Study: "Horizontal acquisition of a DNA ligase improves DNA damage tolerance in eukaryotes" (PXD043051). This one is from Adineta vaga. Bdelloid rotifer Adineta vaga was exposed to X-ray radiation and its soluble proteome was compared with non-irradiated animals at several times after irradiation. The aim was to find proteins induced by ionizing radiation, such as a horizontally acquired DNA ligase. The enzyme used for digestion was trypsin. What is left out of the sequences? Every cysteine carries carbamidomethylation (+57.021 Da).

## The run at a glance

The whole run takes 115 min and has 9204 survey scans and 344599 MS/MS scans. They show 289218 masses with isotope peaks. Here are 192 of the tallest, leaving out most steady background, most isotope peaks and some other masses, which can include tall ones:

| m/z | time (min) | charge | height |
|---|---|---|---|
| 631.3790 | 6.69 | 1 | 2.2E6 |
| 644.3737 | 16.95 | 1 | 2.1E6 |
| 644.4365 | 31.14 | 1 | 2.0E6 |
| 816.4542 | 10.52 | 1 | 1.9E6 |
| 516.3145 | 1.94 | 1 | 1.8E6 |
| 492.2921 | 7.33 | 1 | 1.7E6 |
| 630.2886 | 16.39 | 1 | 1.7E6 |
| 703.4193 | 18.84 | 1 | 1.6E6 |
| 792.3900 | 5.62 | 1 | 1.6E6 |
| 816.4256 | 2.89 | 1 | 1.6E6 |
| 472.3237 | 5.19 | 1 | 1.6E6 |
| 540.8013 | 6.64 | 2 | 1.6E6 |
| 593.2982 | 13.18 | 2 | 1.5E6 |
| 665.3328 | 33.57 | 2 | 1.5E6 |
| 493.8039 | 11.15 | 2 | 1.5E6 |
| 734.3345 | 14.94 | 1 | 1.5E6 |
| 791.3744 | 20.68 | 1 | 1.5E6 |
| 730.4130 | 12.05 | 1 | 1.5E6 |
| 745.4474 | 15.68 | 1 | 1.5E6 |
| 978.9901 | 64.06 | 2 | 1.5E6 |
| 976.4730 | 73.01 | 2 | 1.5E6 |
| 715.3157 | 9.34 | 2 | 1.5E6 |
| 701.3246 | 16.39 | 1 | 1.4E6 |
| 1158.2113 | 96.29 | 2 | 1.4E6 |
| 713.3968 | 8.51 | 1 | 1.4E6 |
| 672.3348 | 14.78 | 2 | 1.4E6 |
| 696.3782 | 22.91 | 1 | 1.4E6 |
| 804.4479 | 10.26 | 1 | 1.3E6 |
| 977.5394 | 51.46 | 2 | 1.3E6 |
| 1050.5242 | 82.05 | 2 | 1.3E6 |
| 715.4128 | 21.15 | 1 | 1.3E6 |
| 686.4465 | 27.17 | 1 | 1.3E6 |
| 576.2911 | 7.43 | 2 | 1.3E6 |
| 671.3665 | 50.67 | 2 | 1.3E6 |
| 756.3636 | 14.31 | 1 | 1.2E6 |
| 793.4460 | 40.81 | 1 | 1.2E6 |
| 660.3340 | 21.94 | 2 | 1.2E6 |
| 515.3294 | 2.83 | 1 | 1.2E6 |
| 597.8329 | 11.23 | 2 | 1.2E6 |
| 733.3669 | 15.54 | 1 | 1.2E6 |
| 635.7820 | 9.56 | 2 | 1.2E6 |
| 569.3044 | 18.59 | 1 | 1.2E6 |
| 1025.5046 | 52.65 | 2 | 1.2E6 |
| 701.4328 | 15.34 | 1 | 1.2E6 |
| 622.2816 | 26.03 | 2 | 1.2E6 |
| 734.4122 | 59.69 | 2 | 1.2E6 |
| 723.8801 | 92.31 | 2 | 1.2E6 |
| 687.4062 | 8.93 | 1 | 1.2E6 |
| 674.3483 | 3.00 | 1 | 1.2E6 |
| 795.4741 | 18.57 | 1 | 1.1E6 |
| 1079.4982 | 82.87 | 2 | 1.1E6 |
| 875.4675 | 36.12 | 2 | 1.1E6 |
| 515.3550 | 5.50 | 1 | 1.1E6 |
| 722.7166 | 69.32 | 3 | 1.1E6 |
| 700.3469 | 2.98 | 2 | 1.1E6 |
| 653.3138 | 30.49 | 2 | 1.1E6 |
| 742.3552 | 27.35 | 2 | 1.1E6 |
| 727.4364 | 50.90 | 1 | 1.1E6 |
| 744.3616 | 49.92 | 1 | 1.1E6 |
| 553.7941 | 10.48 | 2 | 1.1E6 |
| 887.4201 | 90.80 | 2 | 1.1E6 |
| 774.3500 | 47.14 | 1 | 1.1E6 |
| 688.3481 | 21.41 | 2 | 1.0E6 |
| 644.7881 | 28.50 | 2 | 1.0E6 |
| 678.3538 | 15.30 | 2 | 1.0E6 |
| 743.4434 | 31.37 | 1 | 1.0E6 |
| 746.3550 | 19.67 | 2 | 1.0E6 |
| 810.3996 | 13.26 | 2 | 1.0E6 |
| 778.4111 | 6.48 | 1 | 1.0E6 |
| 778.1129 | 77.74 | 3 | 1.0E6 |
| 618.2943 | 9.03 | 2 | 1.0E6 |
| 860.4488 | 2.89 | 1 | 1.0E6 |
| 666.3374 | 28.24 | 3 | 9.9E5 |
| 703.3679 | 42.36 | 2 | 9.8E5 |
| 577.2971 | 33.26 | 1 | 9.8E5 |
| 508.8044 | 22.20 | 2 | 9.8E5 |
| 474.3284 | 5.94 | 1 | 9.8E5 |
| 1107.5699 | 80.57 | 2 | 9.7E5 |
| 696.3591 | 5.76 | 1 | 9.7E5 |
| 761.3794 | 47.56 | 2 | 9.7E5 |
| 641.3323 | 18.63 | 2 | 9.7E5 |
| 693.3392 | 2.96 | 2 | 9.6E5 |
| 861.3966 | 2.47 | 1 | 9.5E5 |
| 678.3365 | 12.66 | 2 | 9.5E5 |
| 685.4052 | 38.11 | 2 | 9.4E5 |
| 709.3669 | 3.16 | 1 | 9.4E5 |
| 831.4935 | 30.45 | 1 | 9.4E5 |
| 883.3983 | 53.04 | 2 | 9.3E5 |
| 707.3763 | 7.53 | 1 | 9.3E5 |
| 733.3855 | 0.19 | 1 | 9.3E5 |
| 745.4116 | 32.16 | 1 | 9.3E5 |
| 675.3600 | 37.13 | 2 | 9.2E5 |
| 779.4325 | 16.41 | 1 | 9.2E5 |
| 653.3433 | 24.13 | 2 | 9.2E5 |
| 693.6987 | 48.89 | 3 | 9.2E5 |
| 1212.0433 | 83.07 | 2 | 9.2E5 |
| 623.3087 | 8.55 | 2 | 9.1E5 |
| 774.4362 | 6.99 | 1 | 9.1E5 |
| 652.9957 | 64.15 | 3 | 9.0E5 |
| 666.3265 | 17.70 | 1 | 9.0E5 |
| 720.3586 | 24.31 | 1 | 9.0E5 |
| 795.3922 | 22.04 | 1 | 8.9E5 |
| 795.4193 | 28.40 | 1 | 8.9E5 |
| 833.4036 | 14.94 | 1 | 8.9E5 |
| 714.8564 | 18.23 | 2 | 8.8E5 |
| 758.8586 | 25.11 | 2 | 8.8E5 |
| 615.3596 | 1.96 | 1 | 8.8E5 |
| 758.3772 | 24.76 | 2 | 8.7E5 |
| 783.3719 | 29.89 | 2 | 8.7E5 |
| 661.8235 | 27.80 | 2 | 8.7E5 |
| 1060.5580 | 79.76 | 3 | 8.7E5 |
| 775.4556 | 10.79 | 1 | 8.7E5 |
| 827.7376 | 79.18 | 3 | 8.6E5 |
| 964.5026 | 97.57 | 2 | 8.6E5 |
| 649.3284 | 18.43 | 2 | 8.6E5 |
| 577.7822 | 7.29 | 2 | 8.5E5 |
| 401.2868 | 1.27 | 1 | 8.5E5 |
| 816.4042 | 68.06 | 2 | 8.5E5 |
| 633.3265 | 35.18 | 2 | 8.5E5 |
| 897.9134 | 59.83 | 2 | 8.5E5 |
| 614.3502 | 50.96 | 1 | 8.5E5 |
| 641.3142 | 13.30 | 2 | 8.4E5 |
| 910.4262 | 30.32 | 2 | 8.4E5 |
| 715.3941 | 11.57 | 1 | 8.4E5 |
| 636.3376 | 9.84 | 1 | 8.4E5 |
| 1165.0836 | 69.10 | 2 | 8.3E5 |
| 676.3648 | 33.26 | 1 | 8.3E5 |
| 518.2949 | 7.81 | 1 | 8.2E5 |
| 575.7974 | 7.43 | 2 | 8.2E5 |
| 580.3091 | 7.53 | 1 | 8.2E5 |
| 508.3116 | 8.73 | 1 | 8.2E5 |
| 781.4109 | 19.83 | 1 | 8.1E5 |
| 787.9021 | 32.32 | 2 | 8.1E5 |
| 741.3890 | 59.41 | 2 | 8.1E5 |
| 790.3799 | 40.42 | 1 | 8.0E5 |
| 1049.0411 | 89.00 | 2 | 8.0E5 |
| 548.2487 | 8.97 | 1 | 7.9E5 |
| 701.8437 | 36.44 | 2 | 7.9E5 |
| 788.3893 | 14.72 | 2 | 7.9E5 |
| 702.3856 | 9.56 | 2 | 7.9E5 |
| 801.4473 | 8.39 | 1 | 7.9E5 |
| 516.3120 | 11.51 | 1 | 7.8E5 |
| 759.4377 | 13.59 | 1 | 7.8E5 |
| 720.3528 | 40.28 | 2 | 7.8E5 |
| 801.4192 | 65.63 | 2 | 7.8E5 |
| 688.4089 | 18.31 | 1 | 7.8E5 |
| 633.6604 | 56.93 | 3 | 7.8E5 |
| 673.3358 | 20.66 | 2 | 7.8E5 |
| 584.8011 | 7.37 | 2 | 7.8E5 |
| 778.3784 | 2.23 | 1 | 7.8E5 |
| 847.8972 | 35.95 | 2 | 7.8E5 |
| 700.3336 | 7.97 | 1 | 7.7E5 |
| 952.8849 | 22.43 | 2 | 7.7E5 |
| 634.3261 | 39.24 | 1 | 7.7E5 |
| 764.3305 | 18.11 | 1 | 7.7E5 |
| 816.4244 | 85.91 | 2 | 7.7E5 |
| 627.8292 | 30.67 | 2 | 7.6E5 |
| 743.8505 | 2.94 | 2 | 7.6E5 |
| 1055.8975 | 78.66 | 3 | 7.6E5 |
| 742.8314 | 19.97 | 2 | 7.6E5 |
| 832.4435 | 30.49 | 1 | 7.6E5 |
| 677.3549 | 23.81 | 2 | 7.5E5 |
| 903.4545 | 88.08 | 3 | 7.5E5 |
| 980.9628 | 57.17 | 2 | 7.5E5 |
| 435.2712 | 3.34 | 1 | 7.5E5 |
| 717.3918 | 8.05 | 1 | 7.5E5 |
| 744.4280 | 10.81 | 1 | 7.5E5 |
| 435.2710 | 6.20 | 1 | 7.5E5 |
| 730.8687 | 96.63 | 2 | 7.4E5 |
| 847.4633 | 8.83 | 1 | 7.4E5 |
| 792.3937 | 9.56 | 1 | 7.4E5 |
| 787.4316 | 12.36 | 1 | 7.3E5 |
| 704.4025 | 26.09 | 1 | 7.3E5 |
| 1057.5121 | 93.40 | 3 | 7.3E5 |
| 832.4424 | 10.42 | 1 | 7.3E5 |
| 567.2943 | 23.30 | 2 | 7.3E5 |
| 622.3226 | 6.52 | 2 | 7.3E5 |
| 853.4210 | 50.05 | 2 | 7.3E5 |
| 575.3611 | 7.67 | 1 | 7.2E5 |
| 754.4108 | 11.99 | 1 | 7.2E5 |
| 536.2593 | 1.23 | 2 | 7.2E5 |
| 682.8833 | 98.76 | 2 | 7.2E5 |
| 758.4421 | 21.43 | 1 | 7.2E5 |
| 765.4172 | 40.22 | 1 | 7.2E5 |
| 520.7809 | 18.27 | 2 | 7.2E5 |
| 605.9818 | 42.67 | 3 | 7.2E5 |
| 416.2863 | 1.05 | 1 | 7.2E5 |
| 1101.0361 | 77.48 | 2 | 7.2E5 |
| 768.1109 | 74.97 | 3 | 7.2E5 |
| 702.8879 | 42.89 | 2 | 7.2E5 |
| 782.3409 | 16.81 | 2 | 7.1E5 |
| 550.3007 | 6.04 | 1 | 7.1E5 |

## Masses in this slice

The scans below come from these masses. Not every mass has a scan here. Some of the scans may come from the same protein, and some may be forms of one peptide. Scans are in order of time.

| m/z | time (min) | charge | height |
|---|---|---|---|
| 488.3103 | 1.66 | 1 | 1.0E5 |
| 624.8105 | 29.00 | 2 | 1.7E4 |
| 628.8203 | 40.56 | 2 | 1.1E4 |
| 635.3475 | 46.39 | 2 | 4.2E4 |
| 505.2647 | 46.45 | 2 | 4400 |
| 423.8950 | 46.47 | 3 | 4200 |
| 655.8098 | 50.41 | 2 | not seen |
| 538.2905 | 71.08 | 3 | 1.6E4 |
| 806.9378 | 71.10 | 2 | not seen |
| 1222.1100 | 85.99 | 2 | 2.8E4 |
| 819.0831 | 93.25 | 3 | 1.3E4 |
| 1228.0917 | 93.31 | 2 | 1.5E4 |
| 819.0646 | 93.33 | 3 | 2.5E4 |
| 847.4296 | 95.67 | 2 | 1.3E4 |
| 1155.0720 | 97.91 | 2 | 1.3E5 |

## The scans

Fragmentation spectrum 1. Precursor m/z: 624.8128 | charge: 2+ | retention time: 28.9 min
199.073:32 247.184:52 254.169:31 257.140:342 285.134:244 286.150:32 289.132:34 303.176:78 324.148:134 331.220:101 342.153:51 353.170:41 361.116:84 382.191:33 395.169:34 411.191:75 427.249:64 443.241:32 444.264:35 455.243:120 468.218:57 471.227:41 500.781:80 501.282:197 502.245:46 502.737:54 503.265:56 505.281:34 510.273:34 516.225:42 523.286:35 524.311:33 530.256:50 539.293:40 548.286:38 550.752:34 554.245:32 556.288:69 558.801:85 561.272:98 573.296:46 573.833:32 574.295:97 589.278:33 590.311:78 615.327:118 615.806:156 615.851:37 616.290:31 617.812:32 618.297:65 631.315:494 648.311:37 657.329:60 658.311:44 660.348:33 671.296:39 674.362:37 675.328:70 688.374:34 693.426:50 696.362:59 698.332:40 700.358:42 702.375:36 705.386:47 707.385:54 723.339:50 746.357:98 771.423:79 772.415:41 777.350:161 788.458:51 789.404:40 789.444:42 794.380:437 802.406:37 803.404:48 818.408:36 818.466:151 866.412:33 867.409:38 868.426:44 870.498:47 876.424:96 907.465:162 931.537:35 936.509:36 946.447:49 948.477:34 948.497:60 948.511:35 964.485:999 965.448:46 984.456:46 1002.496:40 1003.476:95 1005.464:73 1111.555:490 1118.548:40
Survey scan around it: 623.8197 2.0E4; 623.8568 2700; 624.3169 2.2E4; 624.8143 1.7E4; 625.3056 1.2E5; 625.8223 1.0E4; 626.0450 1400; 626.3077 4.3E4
Peptide: HFGLYGAAEAGR, very high, 99%
From: Periplasmic beta-glucosidase (BJG266_LOCUS23763, A0A815E4F7, Adineta steineri)
Fragment assignments: [(257.140, "a2"), (285.134, "b2"), (286.150, "y3-17"), (303.176, "y3"), (324.148, "b3-18"), (342.153, "b3"), (427.249, "a4"), (455.243, "b4"), (503.265, "y5"), (556.288, "y11(2+)"), (574.295, "y6"), (590.311, "a5"), (615.806, "p-18(2+)"), (616.290, "p-17(2+)"), (618.297, "b5"), (631.315, "y7"), (675.328, "b6"), (746.357, "b7"), (777.350, "y8-17"), (794.380, "y8"), (907.465, "y9"), (946.447, "b9"), (964.485, "y10"), (1111.555, "y11")]

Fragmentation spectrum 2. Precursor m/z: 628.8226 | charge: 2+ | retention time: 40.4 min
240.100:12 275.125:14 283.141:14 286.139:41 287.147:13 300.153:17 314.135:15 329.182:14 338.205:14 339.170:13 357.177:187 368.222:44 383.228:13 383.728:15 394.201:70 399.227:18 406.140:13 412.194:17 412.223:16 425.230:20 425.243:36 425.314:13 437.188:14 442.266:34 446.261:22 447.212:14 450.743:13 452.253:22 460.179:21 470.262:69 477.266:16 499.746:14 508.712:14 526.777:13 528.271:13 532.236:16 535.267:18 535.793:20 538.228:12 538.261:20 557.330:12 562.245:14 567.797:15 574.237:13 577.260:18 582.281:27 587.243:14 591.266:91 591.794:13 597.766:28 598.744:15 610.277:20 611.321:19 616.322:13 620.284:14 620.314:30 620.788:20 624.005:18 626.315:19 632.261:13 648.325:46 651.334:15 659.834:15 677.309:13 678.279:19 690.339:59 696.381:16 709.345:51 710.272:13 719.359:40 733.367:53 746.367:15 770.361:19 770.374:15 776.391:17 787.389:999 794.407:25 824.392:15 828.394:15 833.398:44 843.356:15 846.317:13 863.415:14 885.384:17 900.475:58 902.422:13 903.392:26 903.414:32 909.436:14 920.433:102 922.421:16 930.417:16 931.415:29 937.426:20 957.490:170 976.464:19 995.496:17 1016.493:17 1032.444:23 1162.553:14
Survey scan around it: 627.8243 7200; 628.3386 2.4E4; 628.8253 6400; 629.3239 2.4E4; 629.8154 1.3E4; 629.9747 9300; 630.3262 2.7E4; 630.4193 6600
Peptide: ADIGLPVCQQR, high, 90%
From: a variant or close relative of Periplasmic beta-glucosidase (BJG266_LOCUS23763, A0A815E4F7, Adineta steineri)
Fragment assignments: [(286.139, "internal-DIG"), (300.153, "b3"), (329.182, "a4"), (339.170, "b4-18"), (357.177, "b4"), (394.201, "y6(2+)"), (399.227, "internal-DIGL"), (442.266, "a5"), (450.743, "y7(2+)"), (452.253, "b5-18"), (470.262, "b5"), (535.793, "y9(2+)"), (574.237, "y4-17"), (591.266, "y4"), (620.314, "p-17(2+)"), (690.339, "y5"), (770.361, "y6-17"), (787.389, "y6"), (900.475, "y7"), (957.490, "y8")]

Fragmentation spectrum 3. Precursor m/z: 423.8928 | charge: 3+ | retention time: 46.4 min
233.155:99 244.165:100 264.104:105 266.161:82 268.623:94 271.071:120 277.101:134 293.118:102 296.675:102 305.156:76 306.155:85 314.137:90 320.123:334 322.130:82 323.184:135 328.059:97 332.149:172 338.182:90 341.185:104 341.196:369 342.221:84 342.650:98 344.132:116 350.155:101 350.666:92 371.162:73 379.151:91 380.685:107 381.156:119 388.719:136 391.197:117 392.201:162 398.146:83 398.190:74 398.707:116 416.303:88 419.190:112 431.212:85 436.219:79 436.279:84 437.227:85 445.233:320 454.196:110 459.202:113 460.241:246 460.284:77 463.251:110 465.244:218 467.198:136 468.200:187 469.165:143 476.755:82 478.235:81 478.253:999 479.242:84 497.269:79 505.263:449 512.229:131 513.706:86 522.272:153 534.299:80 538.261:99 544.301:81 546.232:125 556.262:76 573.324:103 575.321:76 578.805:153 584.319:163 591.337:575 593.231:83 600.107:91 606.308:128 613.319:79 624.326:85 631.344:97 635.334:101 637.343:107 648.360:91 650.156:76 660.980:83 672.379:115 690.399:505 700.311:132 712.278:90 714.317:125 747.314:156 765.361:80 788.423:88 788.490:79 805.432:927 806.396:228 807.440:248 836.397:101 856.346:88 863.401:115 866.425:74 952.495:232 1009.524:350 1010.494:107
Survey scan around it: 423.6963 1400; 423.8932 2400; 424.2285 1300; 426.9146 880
Peptide: IFGFDVIHGHK, high, 90%
From: Periplasmic beta-glucosidase (BJG266_LOCUS23763, A0A815E4F7, Adineta steineri)
Fragment assignments: [(266.161, "y2-18"), (320.123, "internal-GFD"), (323.184, "y3-18"), (332.149, "internal-HGH"), (341.196, "y3"), (445.233, "internal-IHGH"), (460.241, "y4-18"), (465.244, "b4"), (476.755, "y8(2+)"), (478.253, "y4"), (505.263, "y9(2+)"), (578.805, "y10(2+)"), (591.337, "y5"), (690.399, "y6"), (805.432, "y7"), (952.495, "y8"), (1009.524, "y9")]

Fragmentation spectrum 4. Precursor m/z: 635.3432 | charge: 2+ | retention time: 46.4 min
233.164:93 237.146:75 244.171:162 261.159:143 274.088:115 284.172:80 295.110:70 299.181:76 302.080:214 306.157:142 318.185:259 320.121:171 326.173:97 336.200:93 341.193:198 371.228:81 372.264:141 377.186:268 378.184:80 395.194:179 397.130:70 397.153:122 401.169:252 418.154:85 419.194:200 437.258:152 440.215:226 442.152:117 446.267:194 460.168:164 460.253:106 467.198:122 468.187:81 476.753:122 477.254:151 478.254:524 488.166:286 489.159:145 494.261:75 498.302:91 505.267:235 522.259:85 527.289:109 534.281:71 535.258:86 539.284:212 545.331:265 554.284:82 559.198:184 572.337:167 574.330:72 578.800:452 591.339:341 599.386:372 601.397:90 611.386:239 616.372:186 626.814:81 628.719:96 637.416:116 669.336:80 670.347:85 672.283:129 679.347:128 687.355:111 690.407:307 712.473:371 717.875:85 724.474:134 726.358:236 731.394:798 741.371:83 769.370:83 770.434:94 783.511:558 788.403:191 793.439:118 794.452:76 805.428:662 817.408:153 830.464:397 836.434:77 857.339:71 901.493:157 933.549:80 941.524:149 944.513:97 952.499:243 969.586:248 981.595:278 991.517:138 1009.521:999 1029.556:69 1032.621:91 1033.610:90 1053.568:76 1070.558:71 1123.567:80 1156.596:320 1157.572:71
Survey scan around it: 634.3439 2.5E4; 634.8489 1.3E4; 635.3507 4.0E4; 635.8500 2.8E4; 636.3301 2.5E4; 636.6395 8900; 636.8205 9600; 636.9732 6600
The same neutral mass as scan 3, at another charge and at about the same time. Recurring here: scan 3's y5, y6, y7, y8, y8(2+), y9, y9(2+) and y10(2+).
Peptide: IFGFDVIHGHK, very high, 99%
From: Periplasmic beta-glucosidase (BJG266_LOCUS23763, A0A815E4F7, Adineta steineri)
Fragment assignments: [(233.164, "a2"), (261.159, "b2"), (284.172, "y2"), (318.185, "b3"), (341.193, "y3"), (419.194, "internal-GFDV"), (476.753, "y8(2+)"), (478.254, "y4"), (505.267, "y9(2+)"), (578.800, "y10(2+)"), (591.339, "y5"), (679.347, "b6"), (690.407, "y6"), (788.403, "y7-17"), (805.428, "y7"), (952.499, "y8"), (991.517, "y9-18"), (1009.521, "y9"), (1123.567, "b10"), (1156.596, "y10")]

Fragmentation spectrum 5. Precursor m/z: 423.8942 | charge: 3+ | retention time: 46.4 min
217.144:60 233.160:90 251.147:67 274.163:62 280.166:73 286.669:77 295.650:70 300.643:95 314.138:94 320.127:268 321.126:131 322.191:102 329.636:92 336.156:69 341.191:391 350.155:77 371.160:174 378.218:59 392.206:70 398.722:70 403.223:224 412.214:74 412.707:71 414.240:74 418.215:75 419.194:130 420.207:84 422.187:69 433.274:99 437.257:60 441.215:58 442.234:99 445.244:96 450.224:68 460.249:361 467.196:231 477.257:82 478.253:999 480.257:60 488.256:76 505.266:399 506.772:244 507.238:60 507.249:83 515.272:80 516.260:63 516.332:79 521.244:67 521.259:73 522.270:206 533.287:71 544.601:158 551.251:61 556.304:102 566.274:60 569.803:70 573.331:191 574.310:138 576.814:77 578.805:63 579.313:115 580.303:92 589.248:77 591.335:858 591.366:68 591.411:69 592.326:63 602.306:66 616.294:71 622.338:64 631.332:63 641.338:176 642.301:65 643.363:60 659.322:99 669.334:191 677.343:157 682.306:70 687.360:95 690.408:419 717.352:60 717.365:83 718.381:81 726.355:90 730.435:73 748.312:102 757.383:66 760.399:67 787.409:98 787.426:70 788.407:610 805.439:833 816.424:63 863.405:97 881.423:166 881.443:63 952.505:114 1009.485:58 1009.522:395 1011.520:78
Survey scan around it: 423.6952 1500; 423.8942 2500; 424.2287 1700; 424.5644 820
The same precursor as scan 3 and at about the same time. Recurring here: scan 3's y4, y5, y6, y7, y8, y9, y9(2+) and y10(2+).
Peptide: IFGFDVIHGHK, very high, 99%
From: Periplasmic beta-glucosidase (BJG266_LOCUS23763, A0A815E4F7, Adineta steineri)
Fragment assignments: [(320.127, "internal-GFD"), (341.191, "y3"), (403.223, "y7(2+)"), (418.215, "p-17(3+)"), (419.194, "internal-GFDV"), (467.196, "internal-FGFD"), (478.253, "y4"), (505.266, "y9(2+)"), (569.803, "y10-18(2+)"), (574.310, "y5-17"), (578.805, "y10(2+)"), (591.335, "y5"), (690.408, "y6"), (787.426, "y7-18"), (788.407, "y7-17"), (805.439, "y7"), (952.505, "y8"), (1009.522, "y9")]

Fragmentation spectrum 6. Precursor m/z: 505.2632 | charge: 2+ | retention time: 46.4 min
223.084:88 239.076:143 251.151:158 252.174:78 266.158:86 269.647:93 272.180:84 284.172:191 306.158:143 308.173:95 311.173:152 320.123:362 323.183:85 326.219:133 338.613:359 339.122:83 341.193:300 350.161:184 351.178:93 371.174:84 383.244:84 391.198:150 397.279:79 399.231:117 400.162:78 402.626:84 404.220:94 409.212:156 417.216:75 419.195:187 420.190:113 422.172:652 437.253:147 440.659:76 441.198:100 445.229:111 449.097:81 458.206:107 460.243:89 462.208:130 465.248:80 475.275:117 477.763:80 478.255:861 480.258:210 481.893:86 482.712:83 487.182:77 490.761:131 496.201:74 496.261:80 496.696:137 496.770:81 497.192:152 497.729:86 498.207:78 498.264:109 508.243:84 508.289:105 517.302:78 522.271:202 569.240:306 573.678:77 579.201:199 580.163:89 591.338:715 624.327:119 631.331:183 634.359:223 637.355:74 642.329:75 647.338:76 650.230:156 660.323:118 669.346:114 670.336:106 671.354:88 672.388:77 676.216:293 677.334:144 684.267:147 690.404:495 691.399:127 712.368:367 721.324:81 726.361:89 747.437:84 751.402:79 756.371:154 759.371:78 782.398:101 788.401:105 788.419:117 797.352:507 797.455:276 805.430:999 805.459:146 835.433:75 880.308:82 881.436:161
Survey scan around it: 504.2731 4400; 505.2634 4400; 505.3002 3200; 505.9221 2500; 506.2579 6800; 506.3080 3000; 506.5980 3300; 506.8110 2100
Relative to scan 3, this peptide measures about 260.14 Da lighter. The two peak together, so the shorter may have broken off the longer in the ion source. The peaks in common include scan 3's y3, y4, y5, y6 and y7.
Peptide: GFDVIHGHK, very high, 99%
From: Periplasmic beta-glucosidase (BJG266_LOCUS23763, A0A815E4F7, Adineta steineri)
Fragment assignments: [(284.172, "y2"), (308.173, "internal-IHG"), (320.123, "b3"), (323.183, "y3-18"), (341.193, "y3"), (391.198, "a4"), (419.195, "b4"), (445.229, "internal-IHGH"), (460.243, "y4-18"), (465.248, "internal-DVIH"), (478.255, "y4"), (496.261, "p-18(2+)"), (591.338, "y5"), (669.346, "b6"), (690.404, "y6"), (726.361, "b7"), (788.401, "y7-17"), (805.430, "y7")]

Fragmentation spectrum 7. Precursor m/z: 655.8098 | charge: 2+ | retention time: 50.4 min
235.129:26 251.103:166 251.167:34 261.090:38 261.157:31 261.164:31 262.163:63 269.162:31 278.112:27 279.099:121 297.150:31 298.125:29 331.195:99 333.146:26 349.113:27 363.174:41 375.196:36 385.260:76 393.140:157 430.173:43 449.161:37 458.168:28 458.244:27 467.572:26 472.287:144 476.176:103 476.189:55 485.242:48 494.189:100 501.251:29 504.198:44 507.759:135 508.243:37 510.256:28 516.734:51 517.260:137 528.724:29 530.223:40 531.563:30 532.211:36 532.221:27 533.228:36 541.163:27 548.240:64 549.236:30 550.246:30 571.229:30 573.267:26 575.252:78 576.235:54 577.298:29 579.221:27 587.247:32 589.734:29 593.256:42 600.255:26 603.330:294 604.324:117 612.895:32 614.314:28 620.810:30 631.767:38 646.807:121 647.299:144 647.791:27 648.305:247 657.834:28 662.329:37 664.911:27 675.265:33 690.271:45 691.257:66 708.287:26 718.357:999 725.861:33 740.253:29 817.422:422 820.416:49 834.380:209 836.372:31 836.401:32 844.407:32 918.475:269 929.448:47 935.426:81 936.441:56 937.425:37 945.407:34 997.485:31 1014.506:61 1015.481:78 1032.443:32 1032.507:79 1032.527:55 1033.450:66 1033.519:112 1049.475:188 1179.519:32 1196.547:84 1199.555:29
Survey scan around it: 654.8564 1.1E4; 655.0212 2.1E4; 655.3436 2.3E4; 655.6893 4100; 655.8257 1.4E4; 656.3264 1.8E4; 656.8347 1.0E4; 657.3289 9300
Peptide: DYNTVDMSPLR, moderate, 80% or DYNTVDMSPIR, very low, 15%
Mass alone cannot separate the I and L versions.
From: Periplasmic beta-glucosidase (BJG266_LOCUS23763, A0A815E4F7, Adineta steineri)
Fragment assignments (top candidate): [(251.103, "a2"), (261.090, "b2-18"), (278.112, "internal-YN"), (279.099, "b2"), (385.260, "y3"), (393.140, "b3"), (472.287, "y4"), (476.176, "b4-18"), (494.189, "b4"), (507.759, "y9-18(2+)"), (508.243, "y9-17(2+)"), (575.252, "b5-18"), (576.235, "b5-17"), (593.256, "b5"), (603.330, "y5"), (646.807, "p-18(2+)"), (647.299, "p-17(2+)"), (690.271, "b6-18"), (691.257, "b6-17"), (708.287, "b6"), (718.357, "y6"), (817.422, "y7"), (918.475, "y8"), (1014.506, "y9-18"), (1015.481, "y9-17"), (1032.507, "y9")]

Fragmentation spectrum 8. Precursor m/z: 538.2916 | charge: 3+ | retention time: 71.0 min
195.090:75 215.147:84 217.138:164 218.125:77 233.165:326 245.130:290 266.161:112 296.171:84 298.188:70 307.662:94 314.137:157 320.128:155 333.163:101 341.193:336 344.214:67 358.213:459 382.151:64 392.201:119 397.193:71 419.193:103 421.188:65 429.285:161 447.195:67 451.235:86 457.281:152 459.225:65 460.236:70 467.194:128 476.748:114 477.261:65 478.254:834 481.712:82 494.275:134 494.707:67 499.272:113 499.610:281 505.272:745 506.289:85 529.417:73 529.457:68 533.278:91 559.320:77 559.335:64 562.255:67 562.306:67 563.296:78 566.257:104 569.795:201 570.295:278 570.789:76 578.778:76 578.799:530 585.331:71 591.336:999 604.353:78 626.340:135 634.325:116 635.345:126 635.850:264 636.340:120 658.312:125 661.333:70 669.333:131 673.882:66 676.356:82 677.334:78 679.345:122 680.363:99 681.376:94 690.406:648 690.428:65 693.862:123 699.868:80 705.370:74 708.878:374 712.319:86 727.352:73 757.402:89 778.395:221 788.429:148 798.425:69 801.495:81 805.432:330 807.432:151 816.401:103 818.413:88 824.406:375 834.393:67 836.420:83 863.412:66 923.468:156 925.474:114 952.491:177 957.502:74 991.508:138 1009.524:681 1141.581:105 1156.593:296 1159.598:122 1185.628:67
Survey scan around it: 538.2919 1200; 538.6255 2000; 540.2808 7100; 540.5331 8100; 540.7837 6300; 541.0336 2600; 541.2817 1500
Against scan 4, the neutral mass is about 343.18 Da heavier. Shared peaks include scan 4's y4, y5, y6, y7, y8, y9, y10 and y10(2+). Shifted by that mass: scan 4's b2 to 604.353 (b5 here).
Peptide: VPFIFGFDVIHGHK, very high, 99%
From: Periplasmic beta-glucosidase (BJG266_LOCUS23763, A0A815E4F7, Adineta steineri)
Fragment assignments: [(195.090, "internal-HG"), (245.130, "internal-PF"), (266.161, "y2-18"), (296.171, "y5(2+)"), (341.193, "y3"), (358.213, "internal-PFI"), (419.193, "internal-GFDV"), (429.285, "a4"), (457.281, "b4"), (467.194, "internal-FGFD"), (478.254, "y4"), (505.272, "y13(3+)"), (562.306, "internal-PFIFG"), (569.795, "y10-18(2+)"), (570.295, "y10-18(2+) M+1"), (578.799, "y10(2+)"), (591.336, "y5"), (604.353, "b5"), (626.340, "y11-18(2+)"), (635.345, "y11(2+)"), (690.406, "y6"), (699.868, "y12-18(2+)"), (708.878, "y12(2+)"), (757.402, "y13(2+)"), (805.432, "y7"), (923.468, "b8"), (952.491, "y8"), (991.508, "y9-18"), (1009.524, "y9"), (1156.593, "y10")]

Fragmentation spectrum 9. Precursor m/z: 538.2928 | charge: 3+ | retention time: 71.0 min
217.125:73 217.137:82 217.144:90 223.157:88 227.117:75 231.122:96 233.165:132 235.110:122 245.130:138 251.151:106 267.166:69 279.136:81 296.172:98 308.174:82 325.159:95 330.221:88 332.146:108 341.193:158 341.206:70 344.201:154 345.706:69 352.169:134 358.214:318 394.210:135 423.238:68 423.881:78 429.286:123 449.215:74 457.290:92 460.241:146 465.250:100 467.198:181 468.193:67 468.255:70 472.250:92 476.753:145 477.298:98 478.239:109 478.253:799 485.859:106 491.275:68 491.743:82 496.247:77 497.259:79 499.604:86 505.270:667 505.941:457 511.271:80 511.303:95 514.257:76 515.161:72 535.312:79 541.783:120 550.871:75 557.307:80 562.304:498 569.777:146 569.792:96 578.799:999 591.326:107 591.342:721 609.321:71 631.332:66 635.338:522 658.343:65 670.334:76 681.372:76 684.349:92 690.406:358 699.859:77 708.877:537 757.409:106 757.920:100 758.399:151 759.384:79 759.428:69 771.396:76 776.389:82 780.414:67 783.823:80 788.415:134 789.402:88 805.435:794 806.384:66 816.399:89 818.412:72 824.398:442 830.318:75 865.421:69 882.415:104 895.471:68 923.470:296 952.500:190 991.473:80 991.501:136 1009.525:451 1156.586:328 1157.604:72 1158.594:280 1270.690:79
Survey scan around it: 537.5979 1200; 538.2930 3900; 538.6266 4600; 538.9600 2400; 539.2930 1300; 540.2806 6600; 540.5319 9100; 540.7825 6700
The same precursor as scan 8 and at about the same time. Shared peaks include scan 8's y7, y8, y9, y10, y10(2+), y11(2+), y12(2+) and y13(2+).
Peptide: VPFIFGFDVIHGHK, very high, 99%
From: Periplasmic beta-glucosidase (BJG266_LOCUS23763, A0A815E4F7, Adineta steineri)
Fragment assignments: [(223.157, "internal-IH-28"), (245.130, "internal-PF"), (251.151, "internal-IH"), (296.172, "y5(2+)"), (308.174, "internal-IHG"), (332.146, "internal-HGH"), (341.193, "y3"), (344.201, "b3"), (345.706, "y6(2+)"), (352.169, "internal-FGF"), (358.214, "internal-PFI"), (394.210, "y7-18(2+)"), (460.241, "y4-18"), (465.250, "internal-FIFG"), (476.753, "y8(2+)"), (478.253, "y4"), (505.270, "y9(2+)"), (562.304, "internal-PFIFG"), (569.792, "y10-18(2+)"), (578.799, "y10(2+)"), (591.342, "y5"), (635.338, "y11(2+)"), (690.406, "y6"), (699.859, "y12-18(2+)"), (708.877, "y12(2+)"), (757.409, "y13(2+)"), (788.415, "y7-17"), (805.435, "y7"), (895.471, "a8"), (923.470, "b8"), (952.500, "y8"), (991.501, "y9-18"), (1009.525, "y9"), (1156.586, "y10")]

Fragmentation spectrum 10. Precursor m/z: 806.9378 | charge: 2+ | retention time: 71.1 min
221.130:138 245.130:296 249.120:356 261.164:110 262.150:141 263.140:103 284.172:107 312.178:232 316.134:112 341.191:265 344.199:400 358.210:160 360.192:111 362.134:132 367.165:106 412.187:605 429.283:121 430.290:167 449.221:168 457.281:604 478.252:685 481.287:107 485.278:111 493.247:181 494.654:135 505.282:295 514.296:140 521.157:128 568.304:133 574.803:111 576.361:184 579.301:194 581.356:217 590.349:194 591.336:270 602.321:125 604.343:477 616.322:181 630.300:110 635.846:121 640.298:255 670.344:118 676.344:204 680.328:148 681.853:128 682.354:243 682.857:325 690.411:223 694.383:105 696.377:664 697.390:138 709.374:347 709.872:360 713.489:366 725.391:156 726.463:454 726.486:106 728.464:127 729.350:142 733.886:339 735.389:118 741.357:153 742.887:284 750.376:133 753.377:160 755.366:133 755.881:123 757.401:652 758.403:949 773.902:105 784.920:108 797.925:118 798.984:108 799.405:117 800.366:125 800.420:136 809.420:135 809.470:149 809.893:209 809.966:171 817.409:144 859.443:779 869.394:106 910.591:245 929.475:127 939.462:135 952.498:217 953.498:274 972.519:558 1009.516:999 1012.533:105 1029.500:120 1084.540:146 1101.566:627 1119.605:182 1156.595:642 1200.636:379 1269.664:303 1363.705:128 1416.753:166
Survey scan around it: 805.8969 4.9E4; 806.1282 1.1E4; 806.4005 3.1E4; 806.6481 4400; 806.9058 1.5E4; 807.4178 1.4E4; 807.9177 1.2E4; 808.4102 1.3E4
The same neutral mass as scan 9, in a different charge state and at about the same time. Shared peaks include scan 9's y3, y4, y5, y6, y8, y9, y10 and y13(2+).
Peptide: VPFIFGFDVIHGHK, very high, 99%
From: Periplasmic beta-glucosidase (BJG266_LOCUS23763, A0A815E4F7, Adineta steineri)
Fragment assignments: [(284.172, "y2"), (341.191, "y3"), (344.199, "b3"), (358.210, "internal-PFI"), (429.283, "a4"), (457.281, "b4"), (478.252, "y4"), (505.282, "internal-PFIF"), (591.336, "y5"), (604.343, "b5"), (690.411, "y6"), (709.374, "internal-PFIFGF"), (733.886, "b13(2+)"), (757.401, "y13(2+)"), (797.925, "p-18(2+)"), (952.498, "y8"), (1009.516, "y9"), (1156.595, "y10"), (1269.664, "y11"), (1416.753, "y12")]

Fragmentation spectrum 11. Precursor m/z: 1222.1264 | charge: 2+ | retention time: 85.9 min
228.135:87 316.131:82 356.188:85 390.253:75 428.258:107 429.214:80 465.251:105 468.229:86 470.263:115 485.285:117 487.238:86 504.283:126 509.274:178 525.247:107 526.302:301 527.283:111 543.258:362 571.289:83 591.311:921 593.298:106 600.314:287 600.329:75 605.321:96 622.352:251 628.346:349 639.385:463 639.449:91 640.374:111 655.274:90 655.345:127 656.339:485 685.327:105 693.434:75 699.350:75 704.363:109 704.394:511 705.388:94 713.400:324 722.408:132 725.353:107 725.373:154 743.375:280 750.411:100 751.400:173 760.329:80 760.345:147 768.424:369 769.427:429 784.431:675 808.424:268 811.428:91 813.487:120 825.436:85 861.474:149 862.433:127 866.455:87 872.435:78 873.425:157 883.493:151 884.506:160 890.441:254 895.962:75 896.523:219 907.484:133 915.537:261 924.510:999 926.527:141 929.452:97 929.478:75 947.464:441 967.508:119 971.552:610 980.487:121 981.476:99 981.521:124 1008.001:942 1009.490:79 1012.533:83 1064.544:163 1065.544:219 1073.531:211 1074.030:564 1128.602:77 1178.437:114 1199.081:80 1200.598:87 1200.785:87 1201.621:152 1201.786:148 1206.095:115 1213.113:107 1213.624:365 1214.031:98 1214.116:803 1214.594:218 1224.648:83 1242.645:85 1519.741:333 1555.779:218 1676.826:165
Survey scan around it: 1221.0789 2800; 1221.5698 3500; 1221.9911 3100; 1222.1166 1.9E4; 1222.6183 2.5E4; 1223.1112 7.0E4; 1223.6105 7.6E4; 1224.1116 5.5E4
Peptide: IGQLNLEGVGFNADGPVITNEQR picked at isotope +2, very low, 30% or IGQLNLEGVGFNADGPVITN[Deamidated]EQR picked at isotope +1, very low, 20%
Deamidation and a 13C precursor both add about 1 Da.
From: Periplasmic beta-glucosidase (BJG266_LOCUS23763, A0A815E4F7, Adineta steineri), if the peptide is right
Fragment assignments (top candidate): [(470.263, "internal-LNLE"), (509.274, "b5-17"), (526.302, "b5"), (591.311, "y11-18(2+)"), (600.314, "y11(2+)"), (622.352, "b6-17"), (639.385, "b6"), (743.375, "y6-17"), (750.411, "b7-18"), (751.400, "b7-17"), (768.424, "b7"), (769.427, "b7 M+1"), (808.424, "b8-17"), (825.436, "b8"), (896.523, "a9"), (907.484, "b9-17"), (924.510, "b9"), (981.521, "b10"), (1128.602, "b11"), (1224.648, "b12-18"), (1242.645, "b12")]

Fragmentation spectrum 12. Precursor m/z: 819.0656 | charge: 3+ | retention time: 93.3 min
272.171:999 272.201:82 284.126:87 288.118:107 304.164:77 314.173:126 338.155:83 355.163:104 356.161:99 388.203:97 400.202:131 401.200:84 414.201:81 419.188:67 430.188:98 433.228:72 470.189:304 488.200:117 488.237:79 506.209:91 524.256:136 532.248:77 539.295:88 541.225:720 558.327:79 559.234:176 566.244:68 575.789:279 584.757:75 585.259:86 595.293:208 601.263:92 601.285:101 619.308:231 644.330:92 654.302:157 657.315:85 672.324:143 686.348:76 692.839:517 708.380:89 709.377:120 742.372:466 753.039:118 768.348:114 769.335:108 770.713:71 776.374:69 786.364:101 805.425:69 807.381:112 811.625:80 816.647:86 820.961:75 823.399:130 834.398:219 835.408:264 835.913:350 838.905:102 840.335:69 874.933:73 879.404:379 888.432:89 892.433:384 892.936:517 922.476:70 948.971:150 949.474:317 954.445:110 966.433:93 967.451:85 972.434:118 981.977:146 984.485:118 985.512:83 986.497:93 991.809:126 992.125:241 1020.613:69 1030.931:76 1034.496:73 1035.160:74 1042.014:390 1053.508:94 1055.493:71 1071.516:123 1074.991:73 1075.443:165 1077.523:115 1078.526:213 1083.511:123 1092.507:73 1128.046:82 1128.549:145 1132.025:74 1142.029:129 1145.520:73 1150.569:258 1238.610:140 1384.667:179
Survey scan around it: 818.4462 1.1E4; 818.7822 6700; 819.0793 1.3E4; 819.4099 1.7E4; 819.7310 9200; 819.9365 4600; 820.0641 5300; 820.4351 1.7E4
Peptide: EATADALNWVFSPMVDIAHDPR, high, 95%
From: Periplasmic beta-glucosidase (BJG266_LOCUS23763, A0A815E4F7, Adineta steineri)
Fragment assignments: [(272.171, "y2"), (284.126, "b3-18"), (288.118, "internal-TAD"), (355.163, "b4-18"), (414.201, "internal-DALN"), (470.189, "b5-18"), (488.200, "b5"), (524.256, "y4"), (541.225, "b6-18"), (559.234, "b6"), (575.789, "y10(2+)"), (595.293, "y5"), (619.308, "y11(2+)"), (644.330, "a7"), (654.302, "b7-18"), (672.324, "b7"), (692.839, "y12(2+)"), (708.380, "y6"), (742.372, "y13(2+)"), (768.348, "b8-18"), (769.335, "b8-17"), (786.364, "b8"), (823.399, "y7"), (835.408, "y14(2+)"), (835.913, "y14(2+) M+1"), (892.433, "y15(2+)"), (892.936, "y15(2+) M+1"), (922.476, "y8"), (948.971, "y16(2+)"), (949.474, "y16(2+) M+1"), (954.445, "b9-18"), (972.434, "b9"), (984.485, "y17(2+)"), (1042.014, "y18(2+)"), (1053.508, "y9"), (1071.516, "b10"), (1077.523, "y19(2+)"), (1083.511, "b20-18(2+)"), (1092.507, "b20(2+)"), (1128.046, "y20(2+)"), (1128.549, "y20(2+) M+1"), (1132.025, "b21-18(2+)"), (1150.569, "y10"), (1384.667, "y12")]

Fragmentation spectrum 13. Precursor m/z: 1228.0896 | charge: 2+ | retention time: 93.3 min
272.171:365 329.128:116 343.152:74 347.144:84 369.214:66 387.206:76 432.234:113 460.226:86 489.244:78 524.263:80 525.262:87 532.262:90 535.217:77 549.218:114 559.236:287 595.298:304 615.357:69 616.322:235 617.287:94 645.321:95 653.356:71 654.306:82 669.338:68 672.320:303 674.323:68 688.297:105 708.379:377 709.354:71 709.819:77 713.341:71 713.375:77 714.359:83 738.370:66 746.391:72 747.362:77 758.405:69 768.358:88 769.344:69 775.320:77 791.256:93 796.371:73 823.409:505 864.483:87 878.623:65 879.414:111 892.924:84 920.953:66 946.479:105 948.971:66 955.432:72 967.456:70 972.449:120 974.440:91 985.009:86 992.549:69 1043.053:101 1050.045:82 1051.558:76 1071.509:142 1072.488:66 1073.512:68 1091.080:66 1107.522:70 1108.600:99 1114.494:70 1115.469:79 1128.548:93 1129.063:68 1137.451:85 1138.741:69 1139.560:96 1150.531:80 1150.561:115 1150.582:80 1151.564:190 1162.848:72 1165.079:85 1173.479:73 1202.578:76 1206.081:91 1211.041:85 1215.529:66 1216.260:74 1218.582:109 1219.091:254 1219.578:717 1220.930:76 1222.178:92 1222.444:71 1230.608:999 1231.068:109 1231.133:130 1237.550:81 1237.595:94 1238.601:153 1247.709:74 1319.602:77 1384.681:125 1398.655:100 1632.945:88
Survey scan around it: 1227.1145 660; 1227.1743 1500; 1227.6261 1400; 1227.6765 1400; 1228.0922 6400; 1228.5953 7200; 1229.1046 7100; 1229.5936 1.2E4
Same neutral mass as scan 12, in a different charge state and at about the same time. The peaks in common include that scan's y2, y4, y5, y6, y7, y10, y12 and y16(2+).
Peptide: EATADALNWVFSPMVDIAHDPR, high, 95%
From: Periplasmic beta-glucosidase (BJG266_LOCUS23763, A0A815E4F7, Adineta steineri)
Fragment assignments: [(272.171, "y2"), (387.206, "y3"), (524.263, "y4"), (559.236, "b6"), (595.298, "y5"), (654.306, "b7-18"), (672.320, "b7"), (708.379, "y6"), (768.358, "b8-18"), (769.344, "b8-17"), (823.409, "y7"), (948.971, "y16(2+)"), (955.432, "b9-17"), (972.449, "b9"), (1071.509, "b10"), (1150.561, "y10"), (1218.582, "b11"), (1219.091, "p-18(2+)"), (1219.578, "p-17(2+)"), (1237.595, "y11"), (1384.681, "y12")]

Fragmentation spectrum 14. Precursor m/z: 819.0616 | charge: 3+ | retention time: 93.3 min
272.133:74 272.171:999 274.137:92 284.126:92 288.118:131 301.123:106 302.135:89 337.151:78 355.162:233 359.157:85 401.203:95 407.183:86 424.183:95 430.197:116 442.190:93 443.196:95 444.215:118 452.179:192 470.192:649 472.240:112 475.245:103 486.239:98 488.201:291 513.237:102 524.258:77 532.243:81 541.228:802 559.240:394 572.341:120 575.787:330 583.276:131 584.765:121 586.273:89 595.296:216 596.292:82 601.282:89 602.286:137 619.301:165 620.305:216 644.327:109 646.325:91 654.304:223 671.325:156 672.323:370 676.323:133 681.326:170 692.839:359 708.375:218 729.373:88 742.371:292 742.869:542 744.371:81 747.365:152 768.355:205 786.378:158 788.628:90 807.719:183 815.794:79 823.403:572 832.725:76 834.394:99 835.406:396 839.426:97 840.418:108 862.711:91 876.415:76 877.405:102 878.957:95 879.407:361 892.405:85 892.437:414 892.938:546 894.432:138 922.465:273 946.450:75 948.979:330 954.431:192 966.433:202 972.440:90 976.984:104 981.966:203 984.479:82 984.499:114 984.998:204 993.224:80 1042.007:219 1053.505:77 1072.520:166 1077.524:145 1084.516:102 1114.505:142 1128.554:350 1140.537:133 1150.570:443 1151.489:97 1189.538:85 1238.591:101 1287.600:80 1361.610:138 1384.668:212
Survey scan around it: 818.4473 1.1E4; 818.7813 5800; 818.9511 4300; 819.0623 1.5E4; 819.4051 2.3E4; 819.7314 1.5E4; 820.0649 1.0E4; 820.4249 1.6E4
The same neutral mass as scan 13, at another charge and at about the same time. Recurring here: scan 13's y2, y4, y5, y6, y7, y10, y12 and y16(2+).
Peptide: EATADALNWVFSPMVDIAHDPR, high, 95%
From: Periplasmic beta-glucosidase (BJG266_LOCUS23763, A0A815E4F7, Adineta steineri)
Fragment assignments: [(272.171, "y2"), (274.137, "a3"), (284.126, "b3-18"), (288.118, "internal-TAD"), (302.135, "b3"), (355.162, "b4-18"), (359.157, "internal-ATAD"), (443.196, "internal-PMVD"), (470.192, "b5-18"), (488.201, "b5"), (524.258, "y4"), (541.228, "b6-18"), (559.240, "b6"), (575.787, "y10(2+)"), (595.296, "y5"), (619.301, "y11(2+)"), (644.327, "a7"), (654.304, "b7-18"), (672.323, "b7"), (692.839, "y12(2+)"), (708.375, "y6"), (742.371, "y13(2+)"), (768.355, "b8-18"), (786.378, "b8"), (823.403, "y7"), (835.406, "y14(2+)"), (892.437, "y15(2+)"), (892.938, "y15(2+) M+1"), (922.465, "y8"), (948.979, "y16(2+)"), (954.431, "b9-18"), (972.440, "b9"), (984.499, "y17(2+)"), (984.998, "y17(2+) M+1"), (1042.007, "y18(2+)"), (1053.505, "y9"), (1077.524, "y19(2+)"), (1150.570, "y10"), (1287.600, "b12-18"), (1384.668, "y12")]

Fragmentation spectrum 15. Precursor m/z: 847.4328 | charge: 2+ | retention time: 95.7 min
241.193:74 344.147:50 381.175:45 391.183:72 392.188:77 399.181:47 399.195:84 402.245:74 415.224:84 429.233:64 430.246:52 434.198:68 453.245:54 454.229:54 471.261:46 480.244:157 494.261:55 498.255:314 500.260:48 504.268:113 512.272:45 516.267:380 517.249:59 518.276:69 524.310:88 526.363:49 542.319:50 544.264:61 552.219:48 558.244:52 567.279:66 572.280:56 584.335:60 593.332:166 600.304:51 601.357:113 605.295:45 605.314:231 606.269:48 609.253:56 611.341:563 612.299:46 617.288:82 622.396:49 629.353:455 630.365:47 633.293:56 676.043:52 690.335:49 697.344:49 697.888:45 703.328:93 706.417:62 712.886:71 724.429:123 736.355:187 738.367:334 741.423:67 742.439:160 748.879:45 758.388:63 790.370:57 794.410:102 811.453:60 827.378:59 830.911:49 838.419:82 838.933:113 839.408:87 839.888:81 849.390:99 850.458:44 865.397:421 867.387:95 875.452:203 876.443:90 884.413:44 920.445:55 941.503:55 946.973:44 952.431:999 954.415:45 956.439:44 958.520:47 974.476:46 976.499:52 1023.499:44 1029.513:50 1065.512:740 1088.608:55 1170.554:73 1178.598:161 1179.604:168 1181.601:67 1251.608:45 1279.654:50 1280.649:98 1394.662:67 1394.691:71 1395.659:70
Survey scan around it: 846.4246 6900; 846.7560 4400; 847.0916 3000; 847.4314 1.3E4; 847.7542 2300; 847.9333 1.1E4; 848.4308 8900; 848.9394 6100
Peptide: SIVDTLLSEMTLDEK, very high, 99%
From: Periplasmic beta-glucosidase (BJG266_LOCUS23763, A0A815E4F7, Adineta steineri)
Fragment assignments: [(391.183, "y3"), (415.224, "b4"), (429.233, "internal-IVDT"), (498.255, "b5-18"), (504.268, "y4"), (516.267, "b5"), (601.357, "a6"), (605.314, "y5"), (611.341, "b6-18"), (629.353, "b6"), (724.429, "b7-18"), (736.355, "y6"), (738.367, "y13-18(2+)"), (742.439, "b7"), (811.453, "b8-18"), (838.419, "p-18(2+)"), (865.397, "y7"), (952.431, "y8"), (958.520, "b9"), (1065.512, "y9"), (1178.598, "y10"), (1179.604, "y10 M+1"), (1279.654, "y11"), (1394.662, "y12"), (1395.659, "y12 M+1")]

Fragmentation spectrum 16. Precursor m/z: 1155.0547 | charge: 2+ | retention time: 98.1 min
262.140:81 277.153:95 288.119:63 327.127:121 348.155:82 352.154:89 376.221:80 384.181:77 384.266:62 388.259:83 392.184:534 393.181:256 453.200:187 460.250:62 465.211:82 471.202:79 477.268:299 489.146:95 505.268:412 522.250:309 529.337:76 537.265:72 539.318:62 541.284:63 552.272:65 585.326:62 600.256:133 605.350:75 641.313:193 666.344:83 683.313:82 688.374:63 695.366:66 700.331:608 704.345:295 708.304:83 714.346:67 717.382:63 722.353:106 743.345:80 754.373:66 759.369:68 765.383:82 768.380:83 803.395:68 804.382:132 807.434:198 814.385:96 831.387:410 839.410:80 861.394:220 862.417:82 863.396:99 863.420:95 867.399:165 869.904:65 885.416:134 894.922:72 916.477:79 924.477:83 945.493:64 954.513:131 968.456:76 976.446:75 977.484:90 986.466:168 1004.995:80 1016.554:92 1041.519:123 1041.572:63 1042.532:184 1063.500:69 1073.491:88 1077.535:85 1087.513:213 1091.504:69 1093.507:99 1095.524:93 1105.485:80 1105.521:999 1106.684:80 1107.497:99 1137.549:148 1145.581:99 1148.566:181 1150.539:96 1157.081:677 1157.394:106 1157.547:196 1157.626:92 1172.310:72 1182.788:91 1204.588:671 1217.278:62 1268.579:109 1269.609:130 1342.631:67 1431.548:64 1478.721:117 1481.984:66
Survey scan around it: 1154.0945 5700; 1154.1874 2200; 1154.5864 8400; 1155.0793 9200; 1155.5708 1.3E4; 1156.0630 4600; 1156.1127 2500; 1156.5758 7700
Peptide: YLDIPNDPLYPFGYGLSYTT, very high, 99%
From: a variant or close relative of Periplasmic beta-glucosidase (BJG266_LOCUS23763, A0A815E4F7, Adineta steineri)
Fragment assignments: [(277.153, "b2"), (327.127, "internal-PND"), (384.181, "y3"), (392.184, "b3"), (453.200, "y4-18"), (465.211, "internal-YPFG"), (471.202, "y4"), (477.268, "a4"), (505.268, "b4"), (537.265, "internal-PNDPL"), (641.313, "y6"), (700.331, "internal-PNDPLY"), (803.395, "a7"), (804.382, "y7"), (831.387, "b7"), (861.394, "y8"), (1041.519, "b9"), (1087.513, "y10-18"), (1105.521, "y10"), (1204.588, "b10"), (1268.579, "y11"), (1478.721, "y13")]

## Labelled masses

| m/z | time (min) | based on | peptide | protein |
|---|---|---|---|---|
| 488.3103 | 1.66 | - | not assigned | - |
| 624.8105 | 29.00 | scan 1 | HFGLYGAAEAGR | Periplasmic beta-glucosidase (A0A815E4F7) |
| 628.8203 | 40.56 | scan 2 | ADIGLPVCQQR | a variant or close relative of Periplasmic beta-glucosidase (A0A815E4F7) |
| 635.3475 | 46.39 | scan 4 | IFGFDVIHGHK | Periplasmic beta-glucosidase (A0A815E4F7) |
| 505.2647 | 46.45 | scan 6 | GFDVIHGHK | Periplasmic beta-glucosidase (A0A815E4F7) |
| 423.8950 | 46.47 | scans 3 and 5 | IFGFDVIHGHK | Periplasmic beta-glucosidase (A0A815E4F7) |
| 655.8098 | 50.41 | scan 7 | DYNTVDMSPLR (I or L uncertain) | Periplasmic beta-glucosidase (A0A815E4F7) |
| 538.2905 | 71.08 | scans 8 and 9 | VPFIFGFDVIHGHK | Periplasmic beta-glucosidase (A0A815E4F7) |
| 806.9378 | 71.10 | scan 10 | VPFIFGFDVIHGHK | Periplasmic beta-glucosidase (A0A815E4F7) |
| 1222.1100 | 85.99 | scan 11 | IGQLNLEGVGFNADGPVITNEQR picked at isotope +2 (only a guess) | Periplasmic beta-glucosidase (A0A815E4F7), if the peptide is right |
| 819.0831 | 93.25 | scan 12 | EATADALNWVFSPMVDIAHDPR | Periplasmic beta-glucosidase (A0A815E4F7) |
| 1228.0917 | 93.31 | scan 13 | EATADALNWVFSPMVDIAHDPR | Periplasmic beta-glucosidase (A0A815E4F7) |
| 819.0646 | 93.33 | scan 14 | EATADALNWVFSPMVDIAHDPR | Periplasmic beta-glucosidase (A0A815E4F7) |
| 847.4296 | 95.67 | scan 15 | SIVDTLLSEMTLDEK | Periplasmic beta-glucosidase (A0A815E4F7) |
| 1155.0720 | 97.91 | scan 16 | YLDIPNDPLYPFGYGLSYTT | a variant or close relative of Periplasmic beta-glucosidase (A0A815E4F7) |

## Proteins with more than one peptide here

- Scans 1, 2, 3, 4, 5, 6, 7, 8, 9, 10, 12, 13, 14, 15 and 16: 9 peptides of Periplasmic beta-glucosidase (BJG266_LOCUS23763, A0A815E4F7, Adineta steineri) or of its close relatives. Scan 11 may belong here too.